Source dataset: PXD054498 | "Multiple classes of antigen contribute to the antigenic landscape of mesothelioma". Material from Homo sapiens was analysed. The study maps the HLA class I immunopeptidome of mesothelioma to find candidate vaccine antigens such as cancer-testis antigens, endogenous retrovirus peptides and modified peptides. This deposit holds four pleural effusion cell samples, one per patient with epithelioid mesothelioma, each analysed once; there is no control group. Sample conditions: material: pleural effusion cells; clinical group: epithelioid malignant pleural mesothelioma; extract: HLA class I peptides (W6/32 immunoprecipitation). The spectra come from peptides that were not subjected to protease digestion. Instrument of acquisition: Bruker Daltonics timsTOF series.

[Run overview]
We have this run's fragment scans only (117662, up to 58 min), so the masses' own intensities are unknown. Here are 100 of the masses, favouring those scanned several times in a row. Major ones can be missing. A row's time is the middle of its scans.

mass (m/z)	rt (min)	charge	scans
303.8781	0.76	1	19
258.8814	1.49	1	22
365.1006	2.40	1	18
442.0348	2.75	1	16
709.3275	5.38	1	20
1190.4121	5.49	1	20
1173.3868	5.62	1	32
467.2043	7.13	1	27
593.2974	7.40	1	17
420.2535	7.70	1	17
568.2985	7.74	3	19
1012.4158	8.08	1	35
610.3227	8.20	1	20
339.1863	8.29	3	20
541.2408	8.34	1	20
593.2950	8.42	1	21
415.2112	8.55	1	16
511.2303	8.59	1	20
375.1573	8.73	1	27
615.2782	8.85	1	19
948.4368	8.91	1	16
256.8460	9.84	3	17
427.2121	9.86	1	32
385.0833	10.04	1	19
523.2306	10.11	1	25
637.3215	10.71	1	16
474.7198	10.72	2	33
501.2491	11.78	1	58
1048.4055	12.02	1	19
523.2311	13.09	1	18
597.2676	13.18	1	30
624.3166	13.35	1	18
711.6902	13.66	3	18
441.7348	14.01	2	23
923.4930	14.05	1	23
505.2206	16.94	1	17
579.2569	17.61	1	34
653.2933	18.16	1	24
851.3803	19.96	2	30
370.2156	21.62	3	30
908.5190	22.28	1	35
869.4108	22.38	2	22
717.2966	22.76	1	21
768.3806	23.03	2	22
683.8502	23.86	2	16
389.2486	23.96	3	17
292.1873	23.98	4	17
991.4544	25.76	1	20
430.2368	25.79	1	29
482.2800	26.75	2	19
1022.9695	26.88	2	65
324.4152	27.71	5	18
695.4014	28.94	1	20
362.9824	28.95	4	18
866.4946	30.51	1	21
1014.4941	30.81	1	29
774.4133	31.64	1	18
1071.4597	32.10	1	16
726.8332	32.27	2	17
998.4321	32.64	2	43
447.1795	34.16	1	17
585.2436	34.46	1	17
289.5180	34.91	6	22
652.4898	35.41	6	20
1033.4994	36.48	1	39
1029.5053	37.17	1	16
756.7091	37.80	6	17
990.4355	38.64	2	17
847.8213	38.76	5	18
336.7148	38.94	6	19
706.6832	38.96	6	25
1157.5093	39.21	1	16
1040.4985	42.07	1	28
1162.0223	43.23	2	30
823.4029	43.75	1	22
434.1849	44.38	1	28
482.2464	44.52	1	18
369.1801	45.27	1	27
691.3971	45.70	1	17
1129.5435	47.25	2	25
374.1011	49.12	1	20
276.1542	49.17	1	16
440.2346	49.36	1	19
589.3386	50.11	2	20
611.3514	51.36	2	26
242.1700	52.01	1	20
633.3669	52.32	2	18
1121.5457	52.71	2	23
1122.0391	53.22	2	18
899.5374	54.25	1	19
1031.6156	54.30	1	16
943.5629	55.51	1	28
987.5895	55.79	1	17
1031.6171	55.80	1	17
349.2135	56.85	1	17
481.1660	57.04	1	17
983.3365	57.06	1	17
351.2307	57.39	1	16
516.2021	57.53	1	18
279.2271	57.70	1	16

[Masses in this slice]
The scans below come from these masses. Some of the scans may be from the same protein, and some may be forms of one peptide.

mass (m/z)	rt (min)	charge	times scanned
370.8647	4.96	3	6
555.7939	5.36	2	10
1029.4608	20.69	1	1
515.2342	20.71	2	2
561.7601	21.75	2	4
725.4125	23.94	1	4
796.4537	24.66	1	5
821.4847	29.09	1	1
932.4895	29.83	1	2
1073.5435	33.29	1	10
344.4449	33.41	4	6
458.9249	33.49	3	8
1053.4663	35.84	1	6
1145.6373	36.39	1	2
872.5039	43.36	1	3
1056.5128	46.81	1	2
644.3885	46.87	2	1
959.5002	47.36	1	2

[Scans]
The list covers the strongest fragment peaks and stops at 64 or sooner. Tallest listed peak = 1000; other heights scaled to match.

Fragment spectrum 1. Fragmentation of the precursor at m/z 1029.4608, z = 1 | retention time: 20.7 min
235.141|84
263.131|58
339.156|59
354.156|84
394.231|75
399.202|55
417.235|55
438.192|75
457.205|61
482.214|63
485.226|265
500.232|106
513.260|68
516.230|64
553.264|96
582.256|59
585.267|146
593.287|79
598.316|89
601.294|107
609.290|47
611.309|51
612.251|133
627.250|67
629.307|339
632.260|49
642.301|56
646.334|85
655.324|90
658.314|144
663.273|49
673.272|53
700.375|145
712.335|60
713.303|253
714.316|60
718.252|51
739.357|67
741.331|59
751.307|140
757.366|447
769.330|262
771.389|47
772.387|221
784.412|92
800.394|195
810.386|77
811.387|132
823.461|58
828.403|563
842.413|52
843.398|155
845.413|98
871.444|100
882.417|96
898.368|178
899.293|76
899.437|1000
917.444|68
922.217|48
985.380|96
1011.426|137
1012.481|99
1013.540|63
Proposed peptide: GEGMGISHEL (very strong)
Fragment annotation: 485.226: y_4, 598.316: y_5, 632.260: b_7, 655.324: y_6, 741.331: a_8, 751.307: b_8-18, 769.330: b_8, 843.398: y_8, 898.368: b_9, 1011.426: p-18
Another precursor seems to contribute: GEAPGAETPSL/1 at m/z 1028.48, with 417.235: y_4, 612.251: b_7, 713.303: b_8, 771.389: y_8, 842.413: y_9

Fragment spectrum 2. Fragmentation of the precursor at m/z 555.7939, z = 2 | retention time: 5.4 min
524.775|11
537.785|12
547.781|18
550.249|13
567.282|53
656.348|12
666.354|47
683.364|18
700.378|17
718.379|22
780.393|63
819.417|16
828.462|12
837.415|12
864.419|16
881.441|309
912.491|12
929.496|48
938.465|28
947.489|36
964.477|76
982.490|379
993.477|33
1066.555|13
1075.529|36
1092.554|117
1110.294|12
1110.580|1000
Proposed peptide: KTTNVRQTY (very strong)
Fragment annotation: 550.249: y_4-17, 567.282: y_4, 666.354: y_5, 780.393: y_6, 828.462: b_7, 864.419: y_7-17, 881.441: y_7, 912.491: b_8-17, 929.496: b_8, 964.477: y_8-18, 982.490: y_8, 1110.580: p

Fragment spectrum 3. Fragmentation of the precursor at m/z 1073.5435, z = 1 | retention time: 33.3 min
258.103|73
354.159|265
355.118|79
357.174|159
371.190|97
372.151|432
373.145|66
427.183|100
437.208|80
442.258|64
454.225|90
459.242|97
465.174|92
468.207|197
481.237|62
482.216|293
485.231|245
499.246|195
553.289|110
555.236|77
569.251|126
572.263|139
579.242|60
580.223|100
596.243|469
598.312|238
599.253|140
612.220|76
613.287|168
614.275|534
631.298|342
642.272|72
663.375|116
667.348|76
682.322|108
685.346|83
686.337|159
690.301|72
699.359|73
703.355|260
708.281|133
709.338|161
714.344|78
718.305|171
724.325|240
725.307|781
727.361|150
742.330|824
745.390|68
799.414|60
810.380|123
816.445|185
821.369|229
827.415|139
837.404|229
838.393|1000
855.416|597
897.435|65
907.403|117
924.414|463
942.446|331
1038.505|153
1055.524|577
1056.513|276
Proposed peptide: QEIQDQLSL (very strong)
Fragment annotation: 258.103: b_2, 357.174: int(IQD), 371.190: b_3, 372.151: int(QDQ), 442.258: y_4-18, 481.237: b_4-18, 482.216: b_4-17, 485.231: int(IQDQ), 499.246: b_4, 614.275: b_5, 685.346: y_6-18, 686.337: y_6-17, 703.355: y_6, 714.344: a_6, 724.325: b_6-18, 725.307: b_6-17, 742.330: b_6, 799.414: y_7-17, 816.445: y_7, 827.415: a_7, 837.404: b_7-18, 838.393: b_7-17, 855.416: b_7, 942.446: b_8, 1055.524: p-18, 1056.513: p-17

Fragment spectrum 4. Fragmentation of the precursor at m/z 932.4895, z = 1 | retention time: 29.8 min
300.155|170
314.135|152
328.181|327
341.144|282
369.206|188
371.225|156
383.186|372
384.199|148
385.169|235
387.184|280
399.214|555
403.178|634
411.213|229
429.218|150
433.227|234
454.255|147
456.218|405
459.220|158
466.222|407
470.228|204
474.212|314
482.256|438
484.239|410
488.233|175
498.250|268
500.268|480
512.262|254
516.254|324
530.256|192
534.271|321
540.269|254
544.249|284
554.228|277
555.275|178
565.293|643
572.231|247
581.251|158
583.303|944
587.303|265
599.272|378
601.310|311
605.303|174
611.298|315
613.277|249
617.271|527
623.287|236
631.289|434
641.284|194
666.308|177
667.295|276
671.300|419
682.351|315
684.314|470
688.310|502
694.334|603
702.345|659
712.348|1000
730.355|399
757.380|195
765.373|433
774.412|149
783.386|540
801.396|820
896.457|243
Proposed peptide: VDIATTEAL (very strong)
Fragment annotation: 300.155: int(DIA), 328.181: b_3, 371.225: a_4, 399.214: b_4, 403.178: int(ATTE), 433.227: y_4, 482.256: b_5-18, 500.268: b_5, 516.254: y_5-18, 534.271: y_5, 583.303: b_6-18, 587.303: y_6-18, 601.310: b_6, 605.303: y_6, 712.348: b_7-18, 730.355: b_7, 783.386: b_8-18, 801.396: b_8

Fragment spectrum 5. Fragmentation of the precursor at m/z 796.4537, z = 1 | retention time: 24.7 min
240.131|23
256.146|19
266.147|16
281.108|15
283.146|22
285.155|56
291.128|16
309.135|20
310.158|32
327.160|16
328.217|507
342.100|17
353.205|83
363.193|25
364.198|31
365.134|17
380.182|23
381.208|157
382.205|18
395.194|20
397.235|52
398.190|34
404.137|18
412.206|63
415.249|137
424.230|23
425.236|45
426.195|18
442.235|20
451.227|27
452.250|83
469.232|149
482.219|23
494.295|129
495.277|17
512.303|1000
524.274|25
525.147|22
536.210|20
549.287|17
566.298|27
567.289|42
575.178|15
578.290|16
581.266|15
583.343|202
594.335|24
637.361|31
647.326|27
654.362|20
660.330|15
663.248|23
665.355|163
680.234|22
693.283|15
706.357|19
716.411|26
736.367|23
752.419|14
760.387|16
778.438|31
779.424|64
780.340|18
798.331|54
Proposed peptide: AAAAPSPVL (very strong)
Fragment annotation: 240.131: int(AAP), 285.155: b_4, 327.160: int(AAPS), 328.217: y_3, 364.198: b_5-18, 381.208: int(PSPV), 382.205: b_5, 397.235: y_4-18, 415.249: y_4, 451.227: b_6-18, 469.232: b_6, 494.295: y_5-18, 512.303: y_5, 566.298: b_7, 583.343: y_6, 637.361: a_8, 647.326: b_8-18, 654.362: y_7, 665.355: b_8, 778.438: p-18, 779.424: p-17

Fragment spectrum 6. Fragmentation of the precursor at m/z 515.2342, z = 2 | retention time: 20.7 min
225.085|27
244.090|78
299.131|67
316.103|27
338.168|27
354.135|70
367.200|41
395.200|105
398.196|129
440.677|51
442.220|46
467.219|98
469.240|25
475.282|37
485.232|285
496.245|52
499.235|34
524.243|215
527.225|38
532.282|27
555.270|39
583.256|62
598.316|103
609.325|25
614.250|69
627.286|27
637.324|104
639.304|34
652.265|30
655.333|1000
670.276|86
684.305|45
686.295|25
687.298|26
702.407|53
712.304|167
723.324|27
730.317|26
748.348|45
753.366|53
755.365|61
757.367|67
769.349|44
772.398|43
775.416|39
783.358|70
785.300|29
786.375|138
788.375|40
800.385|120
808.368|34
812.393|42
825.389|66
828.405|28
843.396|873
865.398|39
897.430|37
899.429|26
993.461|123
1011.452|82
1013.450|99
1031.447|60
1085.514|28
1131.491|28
The same neutral mass as scan 1, in a different charge state and at about the same time. Shared peaks include scan 1's y_4, y_5, y_6 and y_8.
Proposed peptide: GEGMGISHEL (very strong)
Fragment annotation: 244.090: b_3, 354.135: int(SHE), 395.200: int(GISH), 398.196: y_3, 440.677: b_9-18^2+, 467.219: y_4-18, 485.232: y_4, 527.225: b_6-18, 598.316: y_5, 614.250: b_7-18, 637.324: y_6-18, 655.333: y_6, 786.375: y_7, 825.389: y_8-18, 843.396: y_8

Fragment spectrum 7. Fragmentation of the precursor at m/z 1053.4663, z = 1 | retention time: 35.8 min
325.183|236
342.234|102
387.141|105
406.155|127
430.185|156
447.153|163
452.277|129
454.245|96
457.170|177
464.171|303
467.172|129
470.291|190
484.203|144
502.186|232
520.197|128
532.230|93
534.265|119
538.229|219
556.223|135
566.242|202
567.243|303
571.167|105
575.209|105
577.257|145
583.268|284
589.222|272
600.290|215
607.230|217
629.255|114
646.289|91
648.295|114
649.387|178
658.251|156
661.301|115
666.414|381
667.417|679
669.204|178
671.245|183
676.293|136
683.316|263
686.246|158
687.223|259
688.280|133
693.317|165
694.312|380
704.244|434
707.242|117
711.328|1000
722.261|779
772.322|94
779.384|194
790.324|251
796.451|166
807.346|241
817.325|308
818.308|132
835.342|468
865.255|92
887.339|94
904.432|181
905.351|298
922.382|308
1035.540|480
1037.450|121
Proposed peptide: EEFNSDISL (very strong)
Fragment annotation: 406.155: b_3, 430.185: int(NSDI), 464.171: int(FNSD), 502.186: b_4-18, 520.197: b_4, 534.265: y_5, 589.222: b_5-18, 607.230: b_5, 648.295: y_6, 704.244: b_6-18, 722.261: b_6, 807.346: a_7, 817.325: b_7-18, 818.308: b_7-17, 835.342: b_7, 905.351: b_8-17, 922.382: b_8
Another precursor seems to contribute: QEEPVQPLL/1 at m/z 1052.56, with 342.234: y_3, 387.141: b_3, 470.291: y_4, 484.203: b_4, 583.268: b_5, 666.414: y_6, 711.328: b_6

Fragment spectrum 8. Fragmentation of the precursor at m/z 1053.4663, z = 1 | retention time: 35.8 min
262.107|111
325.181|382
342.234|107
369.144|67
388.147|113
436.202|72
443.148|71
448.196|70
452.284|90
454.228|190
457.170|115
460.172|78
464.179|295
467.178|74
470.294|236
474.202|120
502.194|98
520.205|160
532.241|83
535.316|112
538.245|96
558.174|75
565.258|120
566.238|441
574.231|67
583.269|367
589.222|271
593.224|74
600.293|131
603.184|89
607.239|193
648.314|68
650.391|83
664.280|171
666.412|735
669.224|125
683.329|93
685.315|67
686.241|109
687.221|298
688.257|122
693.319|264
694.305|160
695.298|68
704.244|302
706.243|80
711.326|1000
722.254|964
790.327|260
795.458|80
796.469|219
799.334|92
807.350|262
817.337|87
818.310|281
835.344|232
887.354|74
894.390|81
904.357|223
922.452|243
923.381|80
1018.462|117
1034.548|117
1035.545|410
The same precursor as scan 7 and at about the same time. Shared peaks include scan 7's b_4, b_5, b_6 and b_7.
Proposed peptide: EEFNSDISL (very strong)
Fragment annotation: 464.179: int(FNSD), 502.194: b_4-18, 520.205: b_4, 589.222: b_5-18, 607.239: b_5, 648.314: y_6, 704.244: b_6-18, 722.254: b_6, 807.350: a_7, 817.337: b_7-18, 818.310: b_7-17, 835.344: b_7, 904.357: b_8-18
Another precursor seems to contribute: QEEPVQPLL/1 at m/z 1052.56, with 342.234: y_3, 470.294: y_4, 583.269: b_5, 666.412: y_6, 711.326: b_6, 795.458: y_7

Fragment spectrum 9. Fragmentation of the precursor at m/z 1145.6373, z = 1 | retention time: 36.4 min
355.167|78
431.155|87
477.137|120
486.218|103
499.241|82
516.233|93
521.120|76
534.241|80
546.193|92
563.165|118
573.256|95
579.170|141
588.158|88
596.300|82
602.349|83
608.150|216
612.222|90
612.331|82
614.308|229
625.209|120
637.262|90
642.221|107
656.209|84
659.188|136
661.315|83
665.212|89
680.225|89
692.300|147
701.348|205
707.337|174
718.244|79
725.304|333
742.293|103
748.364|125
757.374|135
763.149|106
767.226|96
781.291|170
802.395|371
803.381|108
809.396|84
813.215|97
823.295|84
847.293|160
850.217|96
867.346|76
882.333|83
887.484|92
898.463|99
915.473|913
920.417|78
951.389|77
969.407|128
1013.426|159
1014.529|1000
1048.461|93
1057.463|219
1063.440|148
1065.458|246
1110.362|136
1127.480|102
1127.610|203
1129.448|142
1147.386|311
Proposed peptide: KEDGAISTIVL (very strong)
Fragment annotation: 596.300: b_6-18, 614.308: b_6, 701.348: b_7, 802.395: b_8, 887.484: a_9, 898.463: b_9-17, 915.473: b_9, 1014.529: b_10, 1127.610: p-18

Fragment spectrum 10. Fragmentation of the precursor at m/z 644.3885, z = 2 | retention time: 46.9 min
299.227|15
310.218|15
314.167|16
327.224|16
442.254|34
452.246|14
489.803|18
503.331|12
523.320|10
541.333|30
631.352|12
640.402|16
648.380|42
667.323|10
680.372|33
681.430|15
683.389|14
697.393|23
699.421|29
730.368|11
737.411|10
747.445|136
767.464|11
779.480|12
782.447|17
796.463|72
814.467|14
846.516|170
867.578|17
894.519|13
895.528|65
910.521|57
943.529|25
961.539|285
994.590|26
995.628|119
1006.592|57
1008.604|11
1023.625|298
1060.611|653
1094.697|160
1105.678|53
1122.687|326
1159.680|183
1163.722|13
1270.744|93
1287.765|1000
Proposed peptide: KVVDVVRNLVF (very strong)
Fragment annotation: 314.167: int(VVD), 523.320: b_5-18, 541.333: b_5, 631.352: y_5-17, 640.402: b_6, 648.380: y_5, 747.445: y_6, 779.480: b_7-17, 846.516: y_7, 943.529: y_8-18, 961.539: y_8, 995.628: a_9, 1006.592: b_9-17, 1023.625: b_9, 1060.611: y_9, 1094.697: a_10, 1105.678: b_10-17, 1122.687: b_10, 1159.680: y_10, 1287.765: p

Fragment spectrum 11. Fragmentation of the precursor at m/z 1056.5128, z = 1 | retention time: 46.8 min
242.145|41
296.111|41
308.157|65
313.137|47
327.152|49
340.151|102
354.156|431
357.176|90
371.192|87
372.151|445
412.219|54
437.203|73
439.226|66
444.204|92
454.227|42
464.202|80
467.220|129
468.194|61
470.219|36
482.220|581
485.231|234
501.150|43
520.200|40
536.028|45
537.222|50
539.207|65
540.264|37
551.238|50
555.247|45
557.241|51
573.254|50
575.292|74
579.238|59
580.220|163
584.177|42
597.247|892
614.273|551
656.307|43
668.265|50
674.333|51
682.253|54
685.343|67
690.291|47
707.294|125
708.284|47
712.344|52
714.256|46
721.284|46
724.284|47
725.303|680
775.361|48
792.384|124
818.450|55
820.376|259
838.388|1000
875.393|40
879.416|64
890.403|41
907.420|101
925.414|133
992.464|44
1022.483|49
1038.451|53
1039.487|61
Against scan 3, the neutral mass is about 17.03 Da lighter. Moved by the same mass: scan 3's b_3 to 354.156, b_4 to 482.220, b_5 to 597.247, b_6 to 725.303, b_7 to 838.388.
Proposed peptide: [Gln->pyro-Glu]-QEIQDQLSL (very strong)
Fragment annotation: 242.145: int(IQ), 354.156: b_3, 357.176: int(IQD), 371.192: int(EIQ), 372.151: int(QDQ), 444.204: int(DQLS), 454.227: a_4, 464.202: b_4-18, 482.220: b_4, 485.231: int(IQDQ), 575.292: y_5, 579.238: b_5-18, 580.220: b_5-17, 597.247: b_5, 685.343: y_6-18, 707.294: b_6-18, 708.284: b_6-17, 725.303: b_6, 820.376: b_7-18, 838.388: b_7, 907.420: b_8-18, 925.414: b_8, 1039.487: p-17

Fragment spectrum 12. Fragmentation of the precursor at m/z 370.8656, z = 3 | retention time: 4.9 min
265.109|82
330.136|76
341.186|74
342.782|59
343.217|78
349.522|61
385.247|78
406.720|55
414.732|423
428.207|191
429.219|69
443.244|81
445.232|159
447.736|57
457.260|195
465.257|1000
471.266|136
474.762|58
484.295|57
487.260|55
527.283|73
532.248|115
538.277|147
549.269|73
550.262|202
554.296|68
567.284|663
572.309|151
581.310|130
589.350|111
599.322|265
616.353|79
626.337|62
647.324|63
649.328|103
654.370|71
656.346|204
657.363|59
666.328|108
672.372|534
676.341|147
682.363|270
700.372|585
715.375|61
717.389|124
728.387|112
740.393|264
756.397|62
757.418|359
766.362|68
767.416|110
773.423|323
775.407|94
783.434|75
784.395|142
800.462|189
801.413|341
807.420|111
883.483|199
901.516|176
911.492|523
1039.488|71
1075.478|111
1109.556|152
Proposed peptide: KTTNVRQTY (very strong)
Fragment annotation: 265.109: y_2-18, 414.732: b_7^2+, 428.207: b_4-17, 445.232: b_4, 465.257: b_8^2+, 471.266: int(TNVR), 527.283: b_5-17, 549.269: y_4-18, 550.262: y_4-17, 567.284: y_4, 649.328: y_5-17, 911.492: b_8-18

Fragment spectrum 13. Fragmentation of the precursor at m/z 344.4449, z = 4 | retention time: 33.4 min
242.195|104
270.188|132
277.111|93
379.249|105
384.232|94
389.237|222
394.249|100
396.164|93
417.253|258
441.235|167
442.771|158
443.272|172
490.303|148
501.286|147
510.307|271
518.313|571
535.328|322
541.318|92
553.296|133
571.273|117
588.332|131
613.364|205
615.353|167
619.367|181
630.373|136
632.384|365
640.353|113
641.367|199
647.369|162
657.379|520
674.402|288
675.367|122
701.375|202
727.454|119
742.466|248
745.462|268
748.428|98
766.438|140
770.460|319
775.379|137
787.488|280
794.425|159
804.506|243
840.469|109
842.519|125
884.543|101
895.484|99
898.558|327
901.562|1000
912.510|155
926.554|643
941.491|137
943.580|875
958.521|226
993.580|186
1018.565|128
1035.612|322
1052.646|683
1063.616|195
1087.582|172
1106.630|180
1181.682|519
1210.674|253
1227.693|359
Proposed peptide: RLFTRLRHEF (very strong)
Fragment annotation: 242.195: a_2, 270.188: b_2, 277.111: y_2-18, 394.249: b_6^2+, 417.253: b_3, 490.303: a_4, 501.286: b_4-17, 518.313: b_4, 553.296: y_8^2+, 571.273: y_4-17, 657.379: b_5-17, 674.402: b_5, 701.375: y_5, 770.460: b_6-17, 787.488: b_6, 840.469: y_6-17, 926.554: b_7-17, 941.491: y_7-17, 943.580: b_7, 958.521: y_7, 1063.616: b_8-17, 1087.582: y_8-18

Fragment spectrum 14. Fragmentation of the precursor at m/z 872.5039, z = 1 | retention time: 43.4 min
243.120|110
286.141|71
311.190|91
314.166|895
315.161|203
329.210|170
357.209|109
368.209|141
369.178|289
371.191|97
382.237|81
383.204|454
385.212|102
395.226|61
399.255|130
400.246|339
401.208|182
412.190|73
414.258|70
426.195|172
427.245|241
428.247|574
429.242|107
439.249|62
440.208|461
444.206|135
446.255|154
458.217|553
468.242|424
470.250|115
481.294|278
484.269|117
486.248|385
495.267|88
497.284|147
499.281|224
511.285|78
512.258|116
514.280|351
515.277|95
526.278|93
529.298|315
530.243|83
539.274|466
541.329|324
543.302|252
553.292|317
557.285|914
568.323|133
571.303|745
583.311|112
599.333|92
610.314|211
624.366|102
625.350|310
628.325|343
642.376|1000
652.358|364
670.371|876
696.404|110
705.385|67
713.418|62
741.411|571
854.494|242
Proposed peptide: LEALSGVAL (very strong)
Fragment annotation: 314.166: b_3, 315.161: int(SGVA), 357.209: int(LSGV), 399.255: a_4, 427.245: b_4, 428.247: y_5-18, 446.255: y_5, 514.280: b_5, 515.277: b_5 isotope, 541.329: y_6-18, 543.302: a_6, 553.292: b_6-18, 571.303: b_6, 642.376: a_7, 652.358: b_7-18, 670.371: b_7, 713.418: a_8, 741.411: b_8, 854.494: p-18

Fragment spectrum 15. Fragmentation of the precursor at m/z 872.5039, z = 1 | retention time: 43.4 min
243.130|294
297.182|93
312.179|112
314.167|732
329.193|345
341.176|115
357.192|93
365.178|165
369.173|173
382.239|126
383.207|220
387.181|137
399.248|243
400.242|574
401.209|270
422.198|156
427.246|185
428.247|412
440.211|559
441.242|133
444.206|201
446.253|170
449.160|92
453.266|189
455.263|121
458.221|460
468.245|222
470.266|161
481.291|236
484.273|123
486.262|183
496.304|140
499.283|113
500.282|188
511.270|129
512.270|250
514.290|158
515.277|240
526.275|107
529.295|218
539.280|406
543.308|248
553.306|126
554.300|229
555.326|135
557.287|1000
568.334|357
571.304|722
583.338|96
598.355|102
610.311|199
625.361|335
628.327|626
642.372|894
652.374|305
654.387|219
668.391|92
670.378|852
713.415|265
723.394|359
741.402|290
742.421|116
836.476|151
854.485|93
Same precursor as scan 14 and at about the same time. Recurring here: scan 14's b_3, b_4, b_5, b_6, b_7, b_8 and y_5.
Proposed peptide: LEALSGVAL (very strong)
Fragment annotation: 243.130: b_2, 314.167: b_3, 399.248: a_4, 427.246: b_4, 428.247: y_5-18, 446.253: y_5, 514.290: b_5, 543.308: a_6, 553.306: b_6-18, 571.304: b_6, 642.372: a_7, 652.374: b_7-18, 670.378: b_7, 713.415: a_8, 723.394: b_8-18, 741.402: b_8, 854.485: p-18

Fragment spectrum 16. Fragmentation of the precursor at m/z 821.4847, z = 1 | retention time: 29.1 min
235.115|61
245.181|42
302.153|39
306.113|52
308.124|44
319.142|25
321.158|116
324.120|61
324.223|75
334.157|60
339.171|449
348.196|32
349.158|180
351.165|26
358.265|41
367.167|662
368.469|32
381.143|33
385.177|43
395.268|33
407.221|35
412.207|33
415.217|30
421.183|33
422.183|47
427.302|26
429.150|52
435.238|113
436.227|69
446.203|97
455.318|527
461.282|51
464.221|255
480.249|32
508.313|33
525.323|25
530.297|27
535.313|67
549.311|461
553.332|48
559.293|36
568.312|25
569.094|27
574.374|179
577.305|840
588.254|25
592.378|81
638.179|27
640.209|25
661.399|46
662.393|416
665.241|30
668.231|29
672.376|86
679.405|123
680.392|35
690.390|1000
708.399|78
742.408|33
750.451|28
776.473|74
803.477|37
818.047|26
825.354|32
Proposed peptide: AASHPLLL (very strong)
Fragment annotation: 235.115: int(HP), 245.181: y_2, 324.223: int(PLL), 339.171: a_4, 348.196: int(HPL), 349.158: b_4-18, 358.265: y_3, 367.167: b_4, 436.227: a_5, 446.203: b_5-18, 455.318: y_4, 461.282: int(HPLL), 464.221: b_5, 549.311: a_6, 559.293: b_6-18, 577.305: b_6, 592.378: y_5, 661.399: y_6-18, 662.393: a_7, 672.376: b_7-18, 679.405: y_6, 690.390: b_7, 750.451: y_7, 803.477: p-18

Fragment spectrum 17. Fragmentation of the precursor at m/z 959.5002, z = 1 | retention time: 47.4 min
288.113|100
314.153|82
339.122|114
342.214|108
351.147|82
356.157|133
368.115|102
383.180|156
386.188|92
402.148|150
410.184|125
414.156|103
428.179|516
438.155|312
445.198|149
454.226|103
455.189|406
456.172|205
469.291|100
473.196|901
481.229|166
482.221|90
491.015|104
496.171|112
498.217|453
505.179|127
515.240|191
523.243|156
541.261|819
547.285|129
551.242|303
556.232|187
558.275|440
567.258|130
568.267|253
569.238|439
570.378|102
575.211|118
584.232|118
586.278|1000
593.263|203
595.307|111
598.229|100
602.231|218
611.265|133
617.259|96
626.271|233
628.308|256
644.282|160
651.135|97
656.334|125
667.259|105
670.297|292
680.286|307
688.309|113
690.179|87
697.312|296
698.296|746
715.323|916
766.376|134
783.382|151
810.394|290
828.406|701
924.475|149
Proposed peptide: SEANALELL (very strong)
Fragment annotation: 288.113: b_3, 445.198: a_5, 455.189: b_5-18, 456.172: b_5-17, 469.291: y_4-18, 473.196: b_5, 568.267: b_6-18, 586.278: b_6, 697.312: b_7-18, 698.296: b_7-17, 715.323: b_7, 810.394: b_8-18, 828.406: b_8

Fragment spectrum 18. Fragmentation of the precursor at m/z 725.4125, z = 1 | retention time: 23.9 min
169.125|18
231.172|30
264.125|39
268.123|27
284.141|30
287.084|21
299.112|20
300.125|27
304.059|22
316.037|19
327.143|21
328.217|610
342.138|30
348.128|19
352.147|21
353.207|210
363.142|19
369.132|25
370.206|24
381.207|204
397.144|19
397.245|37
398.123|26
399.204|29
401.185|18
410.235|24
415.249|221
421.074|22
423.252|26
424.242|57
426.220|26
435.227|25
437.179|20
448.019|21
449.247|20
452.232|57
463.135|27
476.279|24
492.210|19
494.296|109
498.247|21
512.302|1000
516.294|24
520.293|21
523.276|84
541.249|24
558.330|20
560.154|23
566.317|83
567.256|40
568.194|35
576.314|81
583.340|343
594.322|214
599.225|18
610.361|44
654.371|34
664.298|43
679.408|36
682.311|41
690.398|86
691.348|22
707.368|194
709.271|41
Relative to scan 5, this peptide measures about 71.04 Da lighter. Shared peaks include that scan's y_3, y_4, y_5, y_6 and y_7. Moved by the same mass: that scan's b_8 to 594.322 (b_7 here).
Proposed peptide: AAAPSPVL (very strong)
Fragment annotation: 231.172: y_2, 328.217: y_3, 381.207: int(PSPV), 397.245: y_4-18, 415.249: y_4, 494.296: y_5-18, 512.302: y_5, 566.317: a_7, 576.314: b_7-18, 583.340: y_6, 594.322: b_7, 654.371: y_7

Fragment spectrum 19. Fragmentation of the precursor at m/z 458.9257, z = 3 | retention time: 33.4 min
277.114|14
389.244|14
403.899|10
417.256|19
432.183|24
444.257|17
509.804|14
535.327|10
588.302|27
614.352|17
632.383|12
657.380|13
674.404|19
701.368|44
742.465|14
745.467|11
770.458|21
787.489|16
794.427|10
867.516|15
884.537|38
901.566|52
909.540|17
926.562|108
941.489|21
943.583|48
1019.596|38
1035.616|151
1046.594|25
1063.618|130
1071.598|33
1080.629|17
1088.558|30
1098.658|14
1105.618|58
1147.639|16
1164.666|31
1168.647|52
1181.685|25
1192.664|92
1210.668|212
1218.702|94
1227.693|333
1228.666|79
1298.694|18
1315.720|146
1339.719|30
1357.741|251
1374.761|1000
Same neutral mass as scan 13, in a different charge state and at about the same time. The peaks in common include that scan's b_3, b_5, b_6, b_7 and y_5.
Proposed peptide: RLFTRLRHEF (very strong)
Fragment annotation: 277.114: y_2-18, 417.256: b_3, 432.183: y_3, 657.380: b_5-17, 674.404: b_5, 701.368: y_5, 770.458: b_6-17, 787.489: b_6, 926.562: b_7-17, 941.489: y_7-17, 943.583: b_7, 1063.618: b_8-17, 1080.629: b_8, 1088.558: y_8-17, 1192.664: b_9-17, 1374.761: p

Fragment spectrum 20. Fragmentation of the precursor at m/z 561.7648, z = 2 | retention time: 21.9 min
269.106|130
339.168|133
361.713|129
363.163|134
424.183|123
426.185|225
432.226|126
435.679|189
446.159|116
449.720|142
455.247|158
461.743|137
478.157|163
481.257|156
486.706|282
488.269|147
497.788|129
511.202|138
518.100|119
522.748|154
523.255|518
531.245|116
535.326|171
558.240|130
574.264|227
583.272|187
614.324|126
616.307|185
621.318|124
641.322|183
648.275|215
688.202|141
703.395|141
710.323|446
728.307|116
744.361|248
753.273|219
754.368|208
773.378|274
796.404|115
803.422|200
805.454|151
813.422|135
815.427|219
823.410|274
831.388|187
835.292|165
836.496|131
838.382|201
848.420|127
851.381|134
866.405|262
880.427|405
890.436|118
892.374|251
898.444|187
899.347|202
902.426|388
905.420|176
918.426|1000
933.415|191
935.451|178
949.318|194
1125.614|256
Proposed peptide: KQLDMQSSW (very strong)
Fragment annotation: 616.307: b_5, 744.361: b_6, 753.273: y_6, 831.388: b_7, 890.436: a_8, 918.426: b_8

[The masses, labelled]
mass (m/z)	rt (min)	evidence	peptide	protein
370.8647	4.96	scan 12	KTTNVRQTY	ZC3H14
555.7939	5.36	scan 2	KTTNVRQTY	ZC3H14
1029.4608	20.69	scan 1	GEGMGISHEL	MX1
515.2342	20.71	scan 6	GEGMGISHEL	MX1
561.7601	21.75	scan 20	KQLDMQSSW	ZC3H14
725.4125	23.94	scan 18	AAAPSPVL	SSBP2 (or a close relative)
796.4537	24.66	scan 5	AAAAPSPVL	SSBP2 (or a close relative)
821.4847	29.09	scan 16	AASHPLLL	MX1
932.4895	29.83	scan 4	VDIATTEAL	MX1 (or a close relative)
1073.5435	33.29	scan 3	QEIQDQLSL	MX1
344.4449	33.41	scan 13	RLFTRLRHEF	MX1
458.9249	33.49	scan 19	RLFTRLRHEF	MX1
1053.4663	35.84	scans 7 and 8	EEFNSDISL	RIF1
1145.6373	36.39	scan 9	KEDGAISTIVL	CCT8
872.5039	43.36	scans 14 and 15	LEALSGVAL	MX1 (or a close relative)
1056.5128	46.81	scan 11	[Gln->pyro-Glu]-QEIQDQLSL	MX1
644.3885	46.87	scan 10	KVVDVVRNLVF	MX1
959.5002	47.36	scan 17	SEANALELL	RIF1

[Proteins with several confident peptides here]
- Scans 1, 3, 4, 6, 10, 11, 13, 14, 15, 16 and 19: 7 peptides of Interferon-induced GTP-binding protein Mx1 (MX1, P20591). These scans cover residues 15-22, 87-95, 152-161, 221-229, 259-269, 284-292 and 402-411 of its 662 residues. 2 of the peptides could also come from a close relative.
- Scans 2, 12 and 20: 2 peptides of Zinc finger CCCH domain-containing protein 14 (ZC3H14, Q6PJT7). These scans cover residues 139-147 and 245-253 of its 736 residues.
- Scans 5 and 18: 2 peptides of Single-stranded DNA-binding protein 2 (SSBP2, P81877). These scans cover residues 96-104 of its 361 residues. Each could also come from a close relative.
- Scans 7, 8 and 17: 2 peptides of Telomere-associated protein RIF1 (RIF1, Q5UIP0). These scans cover residues 93-101 and 1967-1975 of its 2472 residues.